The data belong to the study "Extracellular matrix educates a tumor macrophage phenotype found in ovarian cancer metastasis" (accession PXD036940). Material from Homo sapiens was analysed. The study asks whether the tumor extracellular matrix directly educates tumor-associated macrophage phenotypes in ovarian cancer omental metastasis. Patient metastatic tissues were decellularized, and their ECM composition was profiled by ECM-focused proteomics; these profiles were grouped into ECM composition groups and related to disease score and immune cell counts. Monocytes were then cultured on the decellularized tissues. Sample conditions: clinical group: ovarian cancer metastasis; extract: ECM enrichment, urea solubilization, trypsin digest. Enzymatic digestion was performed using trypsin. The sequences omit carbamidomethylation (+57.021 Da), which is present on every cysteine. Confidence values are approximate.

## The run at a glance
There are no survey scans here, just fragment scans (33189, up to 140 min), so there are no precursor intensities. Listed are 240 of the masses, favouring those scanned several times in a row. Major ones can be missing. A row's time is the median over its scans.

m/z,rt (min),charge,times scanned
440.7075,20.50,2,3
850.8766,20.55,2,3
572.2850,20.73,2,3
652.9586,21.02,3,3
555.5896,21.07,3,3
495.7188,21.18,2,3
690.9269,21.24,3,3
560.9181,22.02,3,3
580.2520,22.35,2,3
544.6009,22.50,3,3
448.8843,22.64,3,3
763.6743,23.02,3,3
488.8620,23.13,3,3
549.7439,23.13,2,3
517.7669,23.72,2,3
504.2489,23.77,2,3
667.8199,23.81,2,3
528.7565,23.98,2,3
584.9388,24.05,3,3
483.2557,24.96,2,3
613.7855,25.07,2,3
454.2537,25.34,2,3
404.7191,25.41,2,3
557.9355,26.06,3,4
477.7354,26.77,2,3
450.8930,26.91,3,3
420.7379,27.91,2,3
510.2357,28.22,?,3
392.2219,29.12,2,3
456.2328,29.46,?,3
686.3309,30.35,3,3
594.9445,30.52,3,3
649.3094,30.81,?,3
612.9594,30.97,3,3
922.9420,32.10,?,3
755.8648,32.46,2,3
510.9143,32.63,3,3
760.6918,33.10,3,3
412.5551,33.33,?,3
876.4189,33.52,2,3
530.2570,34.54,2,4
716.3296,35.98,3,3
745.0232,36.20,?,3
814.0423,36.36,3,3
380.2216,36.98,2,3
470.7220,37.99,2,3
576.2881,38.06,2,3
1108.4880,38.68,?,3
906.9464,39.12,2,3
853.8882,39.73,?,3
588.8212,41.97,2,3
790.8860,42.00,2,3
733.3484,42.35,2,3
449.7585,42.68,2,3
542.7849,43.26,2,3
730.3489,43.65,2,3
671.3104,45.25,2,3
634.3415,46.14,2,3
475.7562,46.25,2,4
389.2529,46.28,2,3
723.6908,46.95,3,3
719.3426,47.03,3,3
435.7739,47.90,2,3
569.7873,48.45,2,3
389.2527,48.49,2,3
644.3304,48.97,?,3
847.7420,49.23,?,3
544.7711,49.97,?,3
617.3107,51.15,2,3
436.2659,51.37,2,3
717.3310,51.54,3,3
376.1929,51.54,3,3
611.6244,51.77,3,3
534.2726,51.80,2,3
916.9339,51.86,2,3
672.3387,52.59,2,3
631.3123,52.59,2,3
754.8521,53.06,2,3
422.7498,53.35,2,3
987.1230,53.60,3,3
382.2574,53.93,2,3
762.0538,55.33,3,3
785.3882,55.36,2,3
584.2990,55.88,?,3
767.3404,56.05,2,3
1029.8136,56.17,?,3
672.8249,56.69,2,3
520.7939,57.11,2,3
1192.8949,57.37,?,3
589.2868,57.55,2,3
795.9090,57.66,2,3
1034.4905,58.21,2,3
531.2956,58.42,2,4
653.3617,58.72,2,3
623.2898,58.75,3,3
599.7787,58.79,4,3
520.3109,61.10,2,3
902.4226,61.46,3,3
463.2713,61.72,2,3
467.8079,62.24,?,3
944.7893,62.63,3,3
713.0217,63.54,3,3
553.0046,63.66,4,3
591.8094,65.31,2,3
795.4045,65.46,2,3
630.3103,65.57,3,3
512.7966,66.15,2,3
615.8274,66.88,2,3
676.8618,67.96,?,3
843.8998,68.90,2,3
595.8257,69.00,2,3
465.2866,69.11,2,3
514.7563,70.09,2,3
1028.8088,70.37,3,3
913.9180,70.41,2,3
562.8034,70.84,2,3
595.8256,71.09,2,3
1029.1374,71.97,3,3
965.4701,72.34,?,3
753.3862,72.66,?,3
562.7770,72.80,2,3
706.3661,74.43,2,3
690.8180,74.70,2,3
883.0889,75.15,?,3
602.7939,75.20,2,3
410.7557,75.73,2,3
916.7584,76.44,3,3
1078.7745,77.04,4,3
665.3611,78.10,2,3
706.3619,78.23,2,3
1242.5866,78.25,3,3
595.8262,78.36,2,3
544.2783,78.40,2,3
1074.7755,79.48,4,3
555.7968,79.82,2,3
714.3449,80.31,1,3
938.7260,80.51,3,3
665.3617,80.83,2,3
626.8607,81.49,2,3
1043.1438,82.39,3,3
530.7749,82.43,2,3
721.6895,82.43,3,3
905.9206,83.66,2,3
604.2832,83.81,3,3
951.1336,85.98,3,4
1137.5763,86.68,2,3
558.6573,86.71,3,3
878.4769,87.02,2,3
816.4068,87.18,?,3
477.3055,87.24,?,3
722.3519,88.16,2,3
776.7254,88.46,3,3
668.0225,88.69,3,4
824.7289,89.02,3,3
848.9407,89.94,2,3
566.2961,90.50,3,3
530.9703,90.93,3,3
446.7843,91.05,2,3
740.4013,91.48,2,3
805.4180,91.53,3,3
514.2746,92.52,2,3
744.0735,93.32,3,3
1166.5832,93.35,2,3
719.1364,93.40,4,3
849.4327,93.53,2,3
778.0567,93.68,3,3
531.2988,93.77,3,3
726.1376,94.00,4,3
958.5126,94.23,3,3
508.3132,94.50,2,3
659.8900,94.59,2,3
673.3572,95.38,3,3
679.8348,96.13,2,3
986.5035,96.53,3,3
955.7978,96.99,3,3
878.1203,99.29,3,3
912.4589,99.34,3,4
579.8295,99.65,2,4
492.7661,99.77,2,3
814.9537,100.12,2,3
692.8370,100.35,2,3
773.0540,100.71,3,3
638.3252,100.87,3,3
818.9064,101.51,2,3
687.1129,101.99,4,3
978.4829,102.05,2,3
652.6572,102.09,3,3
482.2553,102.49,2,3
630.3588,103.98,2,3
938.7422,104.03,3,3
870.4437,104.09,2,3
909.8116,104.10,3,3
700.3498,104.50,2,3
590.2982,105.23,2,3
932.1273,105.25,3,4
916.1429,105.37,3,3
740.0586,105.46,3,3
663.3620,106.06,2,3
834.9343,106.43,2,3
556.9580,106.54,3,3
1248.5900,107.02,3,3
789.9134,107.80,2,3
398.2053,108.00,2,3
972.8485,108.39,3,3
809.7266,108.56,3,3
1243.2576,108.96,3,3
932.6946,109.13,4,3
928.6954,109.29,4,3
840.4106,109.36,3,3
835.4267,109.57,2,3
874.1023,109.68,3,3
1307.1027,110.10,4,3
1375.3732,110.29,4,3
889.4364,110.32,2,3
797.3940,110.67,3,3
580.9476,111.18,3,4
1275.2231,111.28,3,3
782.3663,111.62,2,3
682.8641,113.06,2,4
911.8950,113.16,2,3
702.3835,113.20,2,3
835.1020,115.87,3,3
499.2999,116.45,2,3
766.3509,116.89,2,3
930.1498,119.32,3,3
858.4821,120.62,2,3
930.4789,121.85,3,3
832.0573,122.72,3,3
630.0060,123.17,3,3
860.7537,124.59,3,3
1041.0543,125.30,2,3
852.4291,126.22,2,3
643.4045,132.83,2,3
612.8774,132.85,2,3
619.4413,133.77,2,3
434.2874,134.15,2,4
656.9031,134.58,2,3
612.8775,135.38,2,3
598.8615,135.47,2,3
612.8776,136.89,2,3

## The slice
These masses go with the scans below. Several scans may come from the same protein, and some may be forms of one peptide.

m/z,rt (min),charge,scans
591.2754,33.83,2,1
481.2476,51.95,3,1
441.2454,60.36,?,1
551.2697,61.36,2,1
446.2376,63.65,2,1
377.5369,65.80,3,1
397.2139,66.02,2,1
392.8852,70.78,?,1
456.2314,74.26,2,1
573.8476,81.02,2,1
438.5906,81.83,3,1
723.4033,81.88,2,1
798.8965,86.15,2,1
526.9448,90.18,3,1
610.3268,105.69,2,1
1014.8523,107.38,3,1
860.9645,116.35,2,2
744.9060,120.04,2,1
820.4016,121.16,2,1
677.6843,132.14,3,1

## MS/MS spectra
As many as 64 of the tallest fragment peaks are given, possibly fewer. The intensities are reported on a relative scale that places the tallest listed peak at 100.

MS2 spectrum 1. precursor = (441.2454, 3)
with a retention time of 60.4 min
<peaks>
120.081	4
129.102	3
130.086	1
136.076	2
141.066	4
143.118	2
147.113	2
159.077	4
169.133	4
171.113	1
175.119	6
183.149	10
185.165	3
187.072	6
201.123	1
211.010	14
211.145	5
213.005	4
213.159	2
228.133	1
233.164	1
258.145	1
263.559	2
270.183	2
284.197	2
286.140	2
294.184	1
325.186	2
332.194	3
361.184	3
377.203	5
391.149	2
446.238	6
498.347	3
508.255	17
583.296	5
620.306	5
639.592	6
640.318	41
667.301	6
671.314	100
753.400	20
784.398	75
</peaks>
Peptide call: GEVLGLLGHNGAGK (secure, 98%)
Interpreted peaks: y1 at 147.113 | y4 at 332.194 | y5 at 446.238 | y6 at 583.296 | y7 at 640.318 | y8 at 753.400 | y8^2 at 377.203 | b2 at 187.072 | b3 at 286.140 | y1-H2O at 129.102 | y1-NH3 at 130.086 | a2 at 159.077 | a3 at 258.145 | int(VLG) at 270.183 | int(LGL) at 284.197

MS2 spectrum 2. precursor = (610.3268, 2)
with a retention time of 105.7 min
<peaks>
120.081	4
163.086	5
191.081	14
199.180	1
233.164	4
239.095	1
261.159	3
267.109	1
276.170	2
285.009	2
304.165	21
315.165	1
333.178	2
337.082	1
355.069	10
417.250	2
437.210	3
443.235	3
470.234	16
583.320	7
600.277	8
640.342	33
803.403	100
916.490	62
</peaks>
Peptide call: [+43.0058]-FLLYGLHEGK (probable, 85%)
Interpreted peaks: y3 at 333.178 | y4 at 470.234 | y5 at 583.320 | y6 at 640.342 | y7 at 803.403 | y8 at 916.490 | b1 at 191.081 | b2 at 304.165 | b3 at 417.250 | y3-H2O at 315.165 | a1 at 163.086 | a2 at 276.170 | int(HE) at 267.109 | imm F at 120.081

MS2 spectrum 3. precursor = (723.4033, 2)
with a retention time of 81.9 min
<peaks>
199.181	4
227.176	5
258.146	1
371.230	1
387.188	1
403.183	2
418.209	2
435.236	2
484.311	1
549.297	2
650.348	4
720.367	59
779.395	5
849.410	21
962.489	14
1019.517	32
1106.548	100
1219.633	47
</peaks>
Peptide call: ILISGLEPSTPYR (secure, 99%)
Interpreted peaks: y3 at 435.236 | y6 at 720.367 | y7 at 849.410 | y8 at 962.489 | y9 at 1019.517 | y10 at 1106.548 | y11 at 1219.633 | b2 at 227.176 | b5 at 484.311 | y3-NH3 at 418.209 | a2 at 199.181 | int(ISG) at 258.146 | int(LISG) at 371.230 | int(SGLE) at 387.188

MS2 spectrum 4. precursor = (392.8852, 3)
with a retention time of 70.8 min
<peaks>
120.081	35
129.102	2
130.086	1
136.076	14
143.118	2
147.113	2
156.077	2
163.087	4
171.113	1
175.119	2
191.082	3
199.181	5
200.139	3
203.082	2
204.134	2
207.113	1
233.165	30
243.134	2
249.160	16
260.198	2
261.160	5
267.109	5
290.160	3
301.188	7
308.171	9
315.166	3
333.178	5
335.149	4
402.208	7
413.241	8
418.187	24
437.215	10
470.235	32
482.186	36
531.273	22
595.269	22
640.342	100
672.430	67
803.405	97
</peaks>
Compared with scan 2, this peptide measures about 43.01 Da lighter. Shared peaks include scan 2's y3, y4, y6 and y7. Shifted by that mass: that scan's b2 to 261.160.
Peptide call: FLLYGLHEGK (secure, 99%)
Interpreted peaks: y1 at 147.113 | y2 at 204.134 | y3 at 333.178 | y4 at 470.235 | y6 at 640.342 | y7 at 803.405 | y7^2 at 402.208 | b2 at 261.160 | y1-H2O at 129.102 | y1-NH3 at 130.086 | y3-H2O at 315.166 | a2 at 233.165 | int(GL-CO) at 143.118 | int(GL) at 171.113 | int(HE) at 267.109 | int(GLH) at 308.171 | int(GLHE) at 437.215 | imm F at 120.081 | imm Y at 136.076

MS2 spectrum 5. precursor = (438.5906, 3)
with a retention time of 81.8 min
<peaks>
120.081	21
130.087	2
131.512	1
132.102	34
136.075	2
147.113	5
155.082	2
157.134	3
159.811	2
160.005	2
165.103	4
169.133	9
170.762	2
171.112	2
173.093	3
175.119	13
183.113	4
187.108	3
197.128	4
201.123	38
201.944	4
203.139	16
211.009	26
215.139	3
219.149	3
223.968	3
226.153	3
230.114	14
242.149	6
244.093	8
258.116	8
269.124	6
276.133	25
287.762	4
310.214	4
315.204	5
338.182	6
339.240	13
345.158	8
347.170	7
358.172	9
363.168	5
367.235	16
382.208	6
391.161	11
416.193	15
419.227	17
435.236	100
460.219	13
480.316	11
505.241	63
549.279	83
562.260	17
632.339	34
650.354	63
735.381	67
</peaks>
Peptide call: IGPVLVSVNPYR (secure, 99%)
Interpreted peaks: y1 at 175.119 | y2 at 338.182 | y3 at 435.236 | y4 at 549.279 | y6 at 735.381 | b2 at 171.112 | b4 at 367.235 | b5 at 480.316 | a4 at 339.240 | int(PVL) at 310.214 | imm Y at 136.075

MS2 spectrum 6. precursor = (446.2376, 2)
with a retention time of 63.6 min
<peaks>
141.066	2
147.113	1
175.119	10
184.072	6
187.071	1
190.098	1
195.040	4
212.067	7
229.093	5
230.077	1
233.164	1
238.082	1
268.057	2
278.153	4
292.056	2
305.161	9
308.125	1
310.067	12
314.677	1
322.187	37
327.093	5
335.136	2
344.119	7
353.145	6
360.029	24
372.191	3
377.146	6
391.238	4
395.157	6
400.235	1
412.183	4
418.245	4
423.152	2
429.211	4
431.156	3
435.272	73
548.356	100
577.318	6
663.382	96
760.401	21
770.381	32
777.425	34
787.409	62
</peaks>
Peptide call: NNDLLFR (secure, 99%)
Interpreted peaks: y1 at 175.119 | y2 at 322.187 | y3 at 435.272 | y4 at 548.356 | y5 at 663.382 | y6 at 777.425 | b2 at 229.093 | b3 at 344.119 | y2-NH3 at 305.161 | y3-NH3 at 418.245 | y6-NH3 at 760.401 | b2-NH3 at 212.067 | b3-NH3 at 327.093 | int(ND) at 230.077

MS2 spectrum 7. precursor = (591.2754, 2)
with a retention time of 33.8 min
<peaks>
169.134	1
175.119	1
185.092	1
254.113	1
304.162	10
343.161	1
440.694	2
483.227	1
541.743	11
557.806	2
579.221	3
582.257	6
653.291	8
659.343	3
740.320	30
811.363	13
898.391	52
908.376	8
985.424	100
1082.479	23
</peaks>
Peptide call: VPSSASAYDQ[+0.9840]R (secure, 99%)
Interpreted peaks: y1 at 175.119 | y2 at 304.162 | y4 at 582.257 | y5 at 653.291 | y6 at 740.320 | y7 at 811.363 | y8 at 898.391 | y9 at 985.424 | y10 at 1082.479 | y10^2 at 541.743 | y8-H2O^2 at 440.694 | a2 at 169.134 | int(PS) at 185.092 | int(PSSA) at 343.161

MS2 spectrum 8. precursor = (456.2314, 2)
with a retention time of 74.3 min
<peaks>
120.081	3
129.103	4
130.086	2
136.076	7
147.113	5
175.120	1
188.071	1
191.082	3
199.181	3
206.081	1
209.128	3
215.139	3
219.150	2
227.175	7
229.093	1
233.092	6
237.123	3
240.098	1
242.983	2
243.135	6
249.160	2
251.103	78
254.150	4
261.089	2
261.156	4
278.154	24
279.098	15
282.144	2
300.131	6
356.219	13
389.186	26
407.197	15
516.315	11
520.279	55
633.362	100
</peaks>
Peptide call: DYLLEMK (secure, 98%)
Interpreted peaks: y1 at 147.113 | y2 at 278.154 | y3 at 407.197 | y4 at 520.279 | y5 at 633.362 | b2 at 279.098 | y1-H2O at 129.103 | y1-NH3 at 130.086 | y3-H2O at 389.186 | b2-H2O at 261.089 | a2 at 251.103 | int(LL-CO) at 199.181 | int(LE-CO) at 215.139 | int(LL) at 227.175 | int(LE) at 243.135 | int(LLE) at 356.219 | imm Y at 136.076

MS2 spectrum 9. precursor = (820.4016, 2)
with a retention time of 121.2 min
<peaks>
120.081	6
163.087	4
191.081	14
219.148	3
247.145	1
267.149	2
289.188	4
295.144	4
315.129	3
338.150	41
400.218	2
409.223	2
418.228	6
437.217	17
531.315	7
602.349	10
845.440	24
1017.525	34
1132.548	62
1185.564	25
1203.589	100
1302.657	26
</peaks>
Peptide call: [+43.0058]-FFVADTANEALEAAK (favoured, 80%)
Interpreted peaks: y3 at 289.188 | y4 at 418.228 | y5 at 531.315 | y6 at 602.349 | y8 at 845.440 | y10 at 1017.525 | y11 at 1132.548 | y12 at 1203.589 | y13 at 1302.657 | b1 at 191.081 | b2 at 338.150 | b3 at 437.217 | y4-H2O at 400.218 | y12-H2O at 1185.564 | a1 at 163.087 | a3 at 409.223 | int(FV-CO) at 219.148 | int(FV) at 247.145 | int(ANE) at 315.129 | imm F at 120.081

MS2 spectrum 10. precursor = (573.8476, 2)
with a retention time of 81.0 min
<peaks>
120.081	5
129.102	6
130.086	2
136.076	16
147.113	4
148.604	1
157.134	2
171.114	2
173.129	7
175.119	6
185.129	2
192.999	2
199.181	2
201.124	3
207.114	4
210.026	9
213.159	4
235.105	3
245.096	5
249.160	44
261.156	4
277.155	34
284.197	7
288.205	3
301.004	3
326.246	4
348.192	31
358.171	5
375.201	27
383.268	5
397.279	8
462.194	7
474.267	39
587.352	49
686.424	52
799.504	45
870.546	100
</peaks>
Peptide call: LYALVLVNNK (secure, 99%)
Interpreted peaks: y1 at 147.113 | y2 at 261.156 | y3 at 375.201 | y4 at 474.267 | y5 at 587.352 | y6 at 686.424 | y7 at 799.504 | y8 at 870.546 | b2 at 277.155 | b3 at 348.192 | y1-H2O at 129.102 | y1-NH3 at 130.086 | y3-NH3 at 358.171 | a2 at 249.160 | int(AL-CO) at 157.134 | int(AL) at 185.129 | int(YA-CO) at 207.114 | int(LV) at 213.159 | int(YA) at 235.105 | int(ALV) at 284.197 | int(LVL) at 326.246 | int(ALVL) at 397.279 | imm Y at 136.076

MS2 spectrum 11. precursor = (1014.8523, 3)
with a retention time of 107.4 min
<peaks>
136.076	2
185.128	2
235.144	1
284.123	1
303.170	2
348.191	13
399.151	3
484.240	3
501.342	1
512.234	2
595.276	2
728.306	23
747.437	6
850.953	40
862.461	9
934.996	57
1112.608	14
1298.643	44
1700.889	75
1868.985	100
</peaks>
Peptide call: AIYVPADDLTDPAPATTFAHLDATTVLSR (probable, 90%)
Interpreted peaks: y7 at 747.437 | y8 at 862.461 | y10 at 1112.608 | y16 at 1700.889 | y16^2 at 850.953 | y18 at 1868.985 | y18^2 at 934.996 | y25^2 at 1298.643 | b2 at 185.128 | b3 at 348.191 | int(PAD) at 284.123 | int(PADD) at 399.151 | int(PADDL) at 512.234 | imm Y at 136.076

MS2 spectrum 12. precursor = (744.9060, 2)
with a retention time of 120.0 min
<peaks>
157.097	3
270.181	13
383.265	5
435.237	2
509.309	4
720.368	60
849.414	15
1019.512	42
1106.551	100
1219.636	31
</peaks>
Relative to scan 3, the neutral mass is about 43.01 Da heavier. The peaks in common include that scan's y3, y6, y7, y9, y10 and y11. Moved by the same mass: that scan's b2 to 270.181.
Peptide call: [+43.0058]-ILISGLEPSTPYR (probable, 85%)
Interpreted peaks: y3 at 435.237 | y6 at 720.368 | y7 at 849.414 | y9 at 1019.512 | y10 at 1106.551 | y11 at 1219.636 | b1 at 157.097 | b2 at 270.181 | b3 at 383.265 | b5-H2O at 509.309

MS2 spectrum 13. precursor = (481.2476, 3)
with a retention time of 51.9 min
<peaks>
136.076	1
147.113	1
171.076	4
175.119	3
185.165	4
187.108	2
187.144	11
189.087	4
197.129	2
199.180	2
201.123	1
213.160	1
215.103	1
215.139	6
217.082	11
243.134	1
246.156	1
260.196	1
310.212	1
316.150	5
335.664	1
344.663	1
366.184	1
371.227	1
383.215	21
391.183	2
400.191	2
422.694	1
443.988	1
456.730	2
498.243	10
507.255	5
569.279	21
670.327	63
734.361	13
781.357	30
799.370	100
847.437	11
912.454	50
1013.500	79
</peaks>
Peptide call: TDVITIETADHAR (secure, 99%)
Interpreted peaks: y1 at 175.119 | y2 at 246.156 | y3 at 383.215 | y4 at 498.243 | y5 at 569.279 | y6 at 670.327 | y6^2 at 335.664 | y7 at 799.370 | y7^2 at 400.191 | y8 at 912.454 | y8^2 at 456.730 | y9 at 1013.500 | y9^2 at 507.255 | b2 at 217.082 | b3 at 316.150 | y7-H2O at 781.357 | y7-H2O^2 at 391.183 | a2 at 189.087 | int(VI-CO) at 185.165 | int(DV-CO) at 187.108 | int(IT-CO) at 187.144 | int(IT-H2O) at 197.129 | int(VI) at 213.160 | int(DV) at 215.103 | int(IT) at 215.139 | int(IE) at 243.134

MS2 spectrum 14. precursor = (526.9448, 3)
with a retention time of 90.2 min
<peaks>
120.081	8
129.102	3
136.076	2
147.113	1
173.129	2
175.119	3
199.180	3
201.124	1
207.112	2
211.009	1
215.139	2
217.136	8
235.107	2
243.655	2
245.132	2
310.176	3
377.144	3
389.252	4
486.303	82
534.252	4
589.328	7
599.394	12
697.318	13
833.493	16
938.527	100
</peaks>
Peptide call: MIEN[+0.9840]GSLSFLPTLR (probable, 85%)
Interpreted peaks: y1 at 175.119 | y3 at 389.252 | y4 at 486.303 | y4^2 at 243.655 | y5 at 599.394 | y7 at 833.493 | b2 at 245.132 | a2 at 217.136 | int(SL-CO) at 173.129 | int(SL) at 201.124 | int(SF-CO) at 207.112 | int(TL) at 215.139 | int(SF) at 235.107 | imm F at 120.081

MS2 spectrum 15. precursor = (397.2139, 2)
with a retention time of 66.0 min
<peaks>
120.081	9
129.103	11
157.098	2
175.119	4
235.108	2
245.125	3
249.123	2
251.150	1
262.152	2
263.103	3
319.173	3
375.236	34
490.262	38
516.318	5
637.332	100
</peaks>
Peptide call: GVFDLSR (secure, 99%)
Interpreted peaks: y1 at 175.119 | y2 at 262.152 | y3 at 375.236 | y4 at 490.262 | y5 at 637.332 | y5^2 at 319.173 | b2 at 157.098 | y2-NH3 at 245.125 | a2 at 129.103 | int(FD-CO) at 235.108 | int(FD) at 263.103 | imm F at 120.081

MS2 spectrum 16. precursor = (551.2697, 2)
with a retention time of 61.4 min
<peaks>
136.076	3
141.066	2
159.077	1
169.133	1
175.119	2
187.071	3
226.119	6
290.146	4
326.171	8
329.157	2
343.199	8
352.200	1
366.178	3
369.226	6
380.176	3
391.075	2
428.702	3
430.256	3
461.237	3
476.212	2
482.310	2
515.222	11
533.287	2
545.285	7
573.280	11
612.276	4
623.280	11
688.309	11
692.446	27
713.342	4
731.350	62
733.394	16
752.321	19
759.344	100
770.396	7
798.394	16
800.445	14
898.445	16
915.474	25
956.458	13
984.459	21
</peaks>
Peptide call: ADDGRPFPQV (secure, 99%)
Interpreted peaks: y3 at 343.199 | y7 at 800.445 | y8 at 915.474 | b2 at 187.071 | b5 at 515.222 | b6 at 612.276 | b7 at 759.344 | b7^2 at 380.176 | b8^2 at 428.702 | b9 at 984.459 | y3-NH3 at 326.171 | y8-NH3 at 898.445 | a2 at 159.077 | a7 at 731.350 | a9 at 956.458 | int(PQ) at 226.119 | int(DGR) at 329.157

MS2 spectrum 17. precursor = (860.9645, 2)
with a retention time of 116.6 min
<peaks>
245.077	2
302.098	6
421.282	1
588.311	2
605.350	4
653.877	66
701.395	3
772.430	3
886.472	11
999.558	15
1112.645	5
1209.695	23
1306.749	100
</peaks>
Peptide call: DEGLPPILNALEVQGR (secure, 99%)
Interpreted peaks: y5 at 588.311 | y6 at 701.395 | y7 at 772.430 | y8 at 886.472 | y9 at 999.558 | y10 at 1112.645 | y11 at 1209.695 | y11^2 at 605.350 | y12 at 1306.749 | y12^2 at 653.877 | b2 at 245.077 | b3 at 302.098 | int(LPPI) at 421.282

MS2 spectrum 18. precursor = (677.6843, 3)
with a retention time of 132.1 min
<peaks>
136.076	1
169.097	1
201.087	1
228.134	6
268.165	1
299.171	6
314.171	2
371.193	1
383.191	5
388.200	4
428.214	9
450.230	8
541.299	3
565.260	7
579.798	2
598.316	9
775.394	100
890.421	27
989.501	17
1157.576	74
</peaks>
Peptide call: [+43.0058]-AIAELGIYPAVDPLDSTSR (probable, 85%)
Interpreted peaks: y4 at 450.230 | y5 at 565.260 | y7 at 775.394 | y7^2 at 388.200 | y8 at 890.421 | y11 at 1157.576 | b2 at 228.134 | b3 at 299.171 | b4 at 428.214 | b5 at 541.299 | b6 at 598.316 | int(PA) at 169.097 | int(AE) at 201.087 | int(PAV) at 268.165 | int(IAE) at 314.171 | int(AELG) at 371.193 | int(PAVD) at 383.191 | imm Y at 136.076

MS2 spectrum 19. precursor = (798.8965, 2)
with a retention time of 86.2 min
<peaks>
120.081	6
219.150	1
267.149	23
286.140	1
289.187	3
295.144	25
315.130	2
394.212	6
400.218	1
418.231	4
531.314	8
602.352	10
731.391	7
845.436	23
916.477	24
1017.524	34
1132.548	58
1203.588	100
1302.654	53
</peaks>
Peptide call: FFVADTANEALEAAK (secure, 99%)
Interpreted peaks: y3 at 289.187 | y4 at 418.231 | y5 at 531.314 | y6 at 602.352 | y7 at 731.391 | y8 at 845.436 | y9 at 916.477 | y10 at 1017.524 | y11 at 1132.548 | y12 at 1203.588 | y13 at 1302.654 | b2 at 295.144 | b3 at 394.212 | y4-H2O at 400.218 | a2 at 267.149 | int(VAD) at 286.140 | int(ANE) at 315.130 | imm F at 120.081

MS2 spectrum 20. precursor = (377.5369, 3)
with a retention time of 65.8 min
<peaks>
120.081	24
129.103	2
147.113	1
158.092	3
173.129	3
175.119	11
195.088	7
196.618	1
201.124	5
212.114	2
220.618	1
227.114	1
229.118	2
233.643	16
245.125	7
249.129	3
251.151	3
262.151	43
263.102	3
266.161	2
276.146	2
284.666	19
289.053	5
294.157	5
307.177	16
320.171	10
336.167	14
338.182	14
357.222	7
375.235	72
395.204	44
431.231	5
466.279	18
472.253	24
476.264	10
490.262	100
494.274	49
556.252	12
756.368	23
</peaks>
Relative to scan 15, this peptide measures about 337.18 Da heavier. The peaks in common include that scan's y1, y2, y3 and y4. Shifted by that mass: scan 15's b2 to 494.274 (b5 here).
Peptide call: SLHGVFDLSR (secure, 99%)
Interpreted peaks: y1 at 175.119 | y2 at 262.151 | y3 at 375.235 | y4 at 490.262 | b2 at 201.124 | b3 at 338.182 | b4 at 395.204 | b5 at 494.274 | b7 at 756.368 | y1-NH3 at 158.092 | y2-NH3 at 245.125 | y3-H2O at 357.222 | y4-H2O at 472.253 | b3-H2O at 320.171 | b5-H2O at 476.264 | a2 at 173.129 | a5 at 466.279 | int(HG) at 195.088 | int(DL) at 229.118 | int(LH) at 251.151 | int(FD) at 263.102 | int(HGV) at 294.157 | imm F at 120.081

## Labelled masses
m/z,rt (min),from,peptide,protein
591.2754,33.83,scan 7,VPSSASAYDQ[+0.9840]R,TNXB
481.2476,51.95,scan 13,TDVITIETADHAR,MVP
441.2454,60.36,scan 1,GEVLGLLGHNGAGK,ABCA8 (or a close relative)
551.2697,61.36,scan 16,ADDGRPFPQV,ALDOA
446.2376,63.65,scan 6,NNDLLFR,MYO1C (or a close relative)
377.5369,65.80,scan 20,SLHGVFDLSR,TNXB
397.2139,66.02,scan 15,GVFDLSR,TNXB
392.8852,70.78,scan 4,FLLYGLHEGK,TNXB (or a close relative)
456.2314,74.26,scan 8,DYLLEMK,ABCA8 (or a close relative)
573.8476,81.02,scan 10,LYALVLVNNK,BGN
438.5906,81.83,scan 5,IGPVLVSVNPYR,MYO1C
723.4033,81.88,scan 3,ILISGLEPSTPYR,TNXB (or a close relative)
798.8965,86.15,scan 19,FFVADTANEALEAAK,SUCLG2
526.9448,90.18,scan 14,MIEN[+0.9840]GSLSFLPTLR,BGN
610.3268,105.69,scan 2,[+43.0058]-FLLYGLHEGK,TNXB (or a close relative)
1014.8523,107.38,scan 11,AIYVPADDLTDPAPATTFAHLDATTVLSR,ATP5F1B
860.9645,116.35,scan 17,DEGLPPILNALEVQGR,ATP5F1B
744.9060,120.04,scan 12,[+43.0058]-ILISGLEPSTPYR,TNXB (or a close relative)
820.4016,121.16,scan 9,[+43.0058]-FFVADTANEALEAAK (uncertain),"SUCLG2, if the peptide is right"
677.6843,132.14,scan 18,[+43.0058]-AIAELGIYPAVDPLDSTSR,ATP5F1B

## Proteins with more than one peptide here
- Scans 1 and 8: 2 peptides of ABC-type organic anion transporter ABCA8 (ABCA8, O94911). These scans cover residues 1316-1329 and 1512-1518 of its 1621 residues. Each could also come from a close relative.
- Scans 2, 3, 4, 7, 12, 15 and 20: 5 peptides of Tenascin-X (TNXB, P22105). These scans cover residues 144-153, 798-808 and 3609-3631 of its 4244 residues. 2 of the peptides could also come from a close relative.
- Scans 5 and 6: 2 peptides of Unconventional myosin-Ic (MYO1C, O00159). These scans cover residues 80-91 and 562-568 of its 1063 residues. 1 of the peptides could also come from a close relative.
- Scans 10 and 14: 2 peptides of Biglycan (BGN, P21810). These scans cover residues 116-125 and 267-280 of its 368 residues.
- Scans 11, 17 and 18: 3 peptides of ATP synthase F(1) complex subunit beta, mitochondrial (ATP5F1B, P06576). These scans cover residues 76-91 and 359-406 of its 529 residues.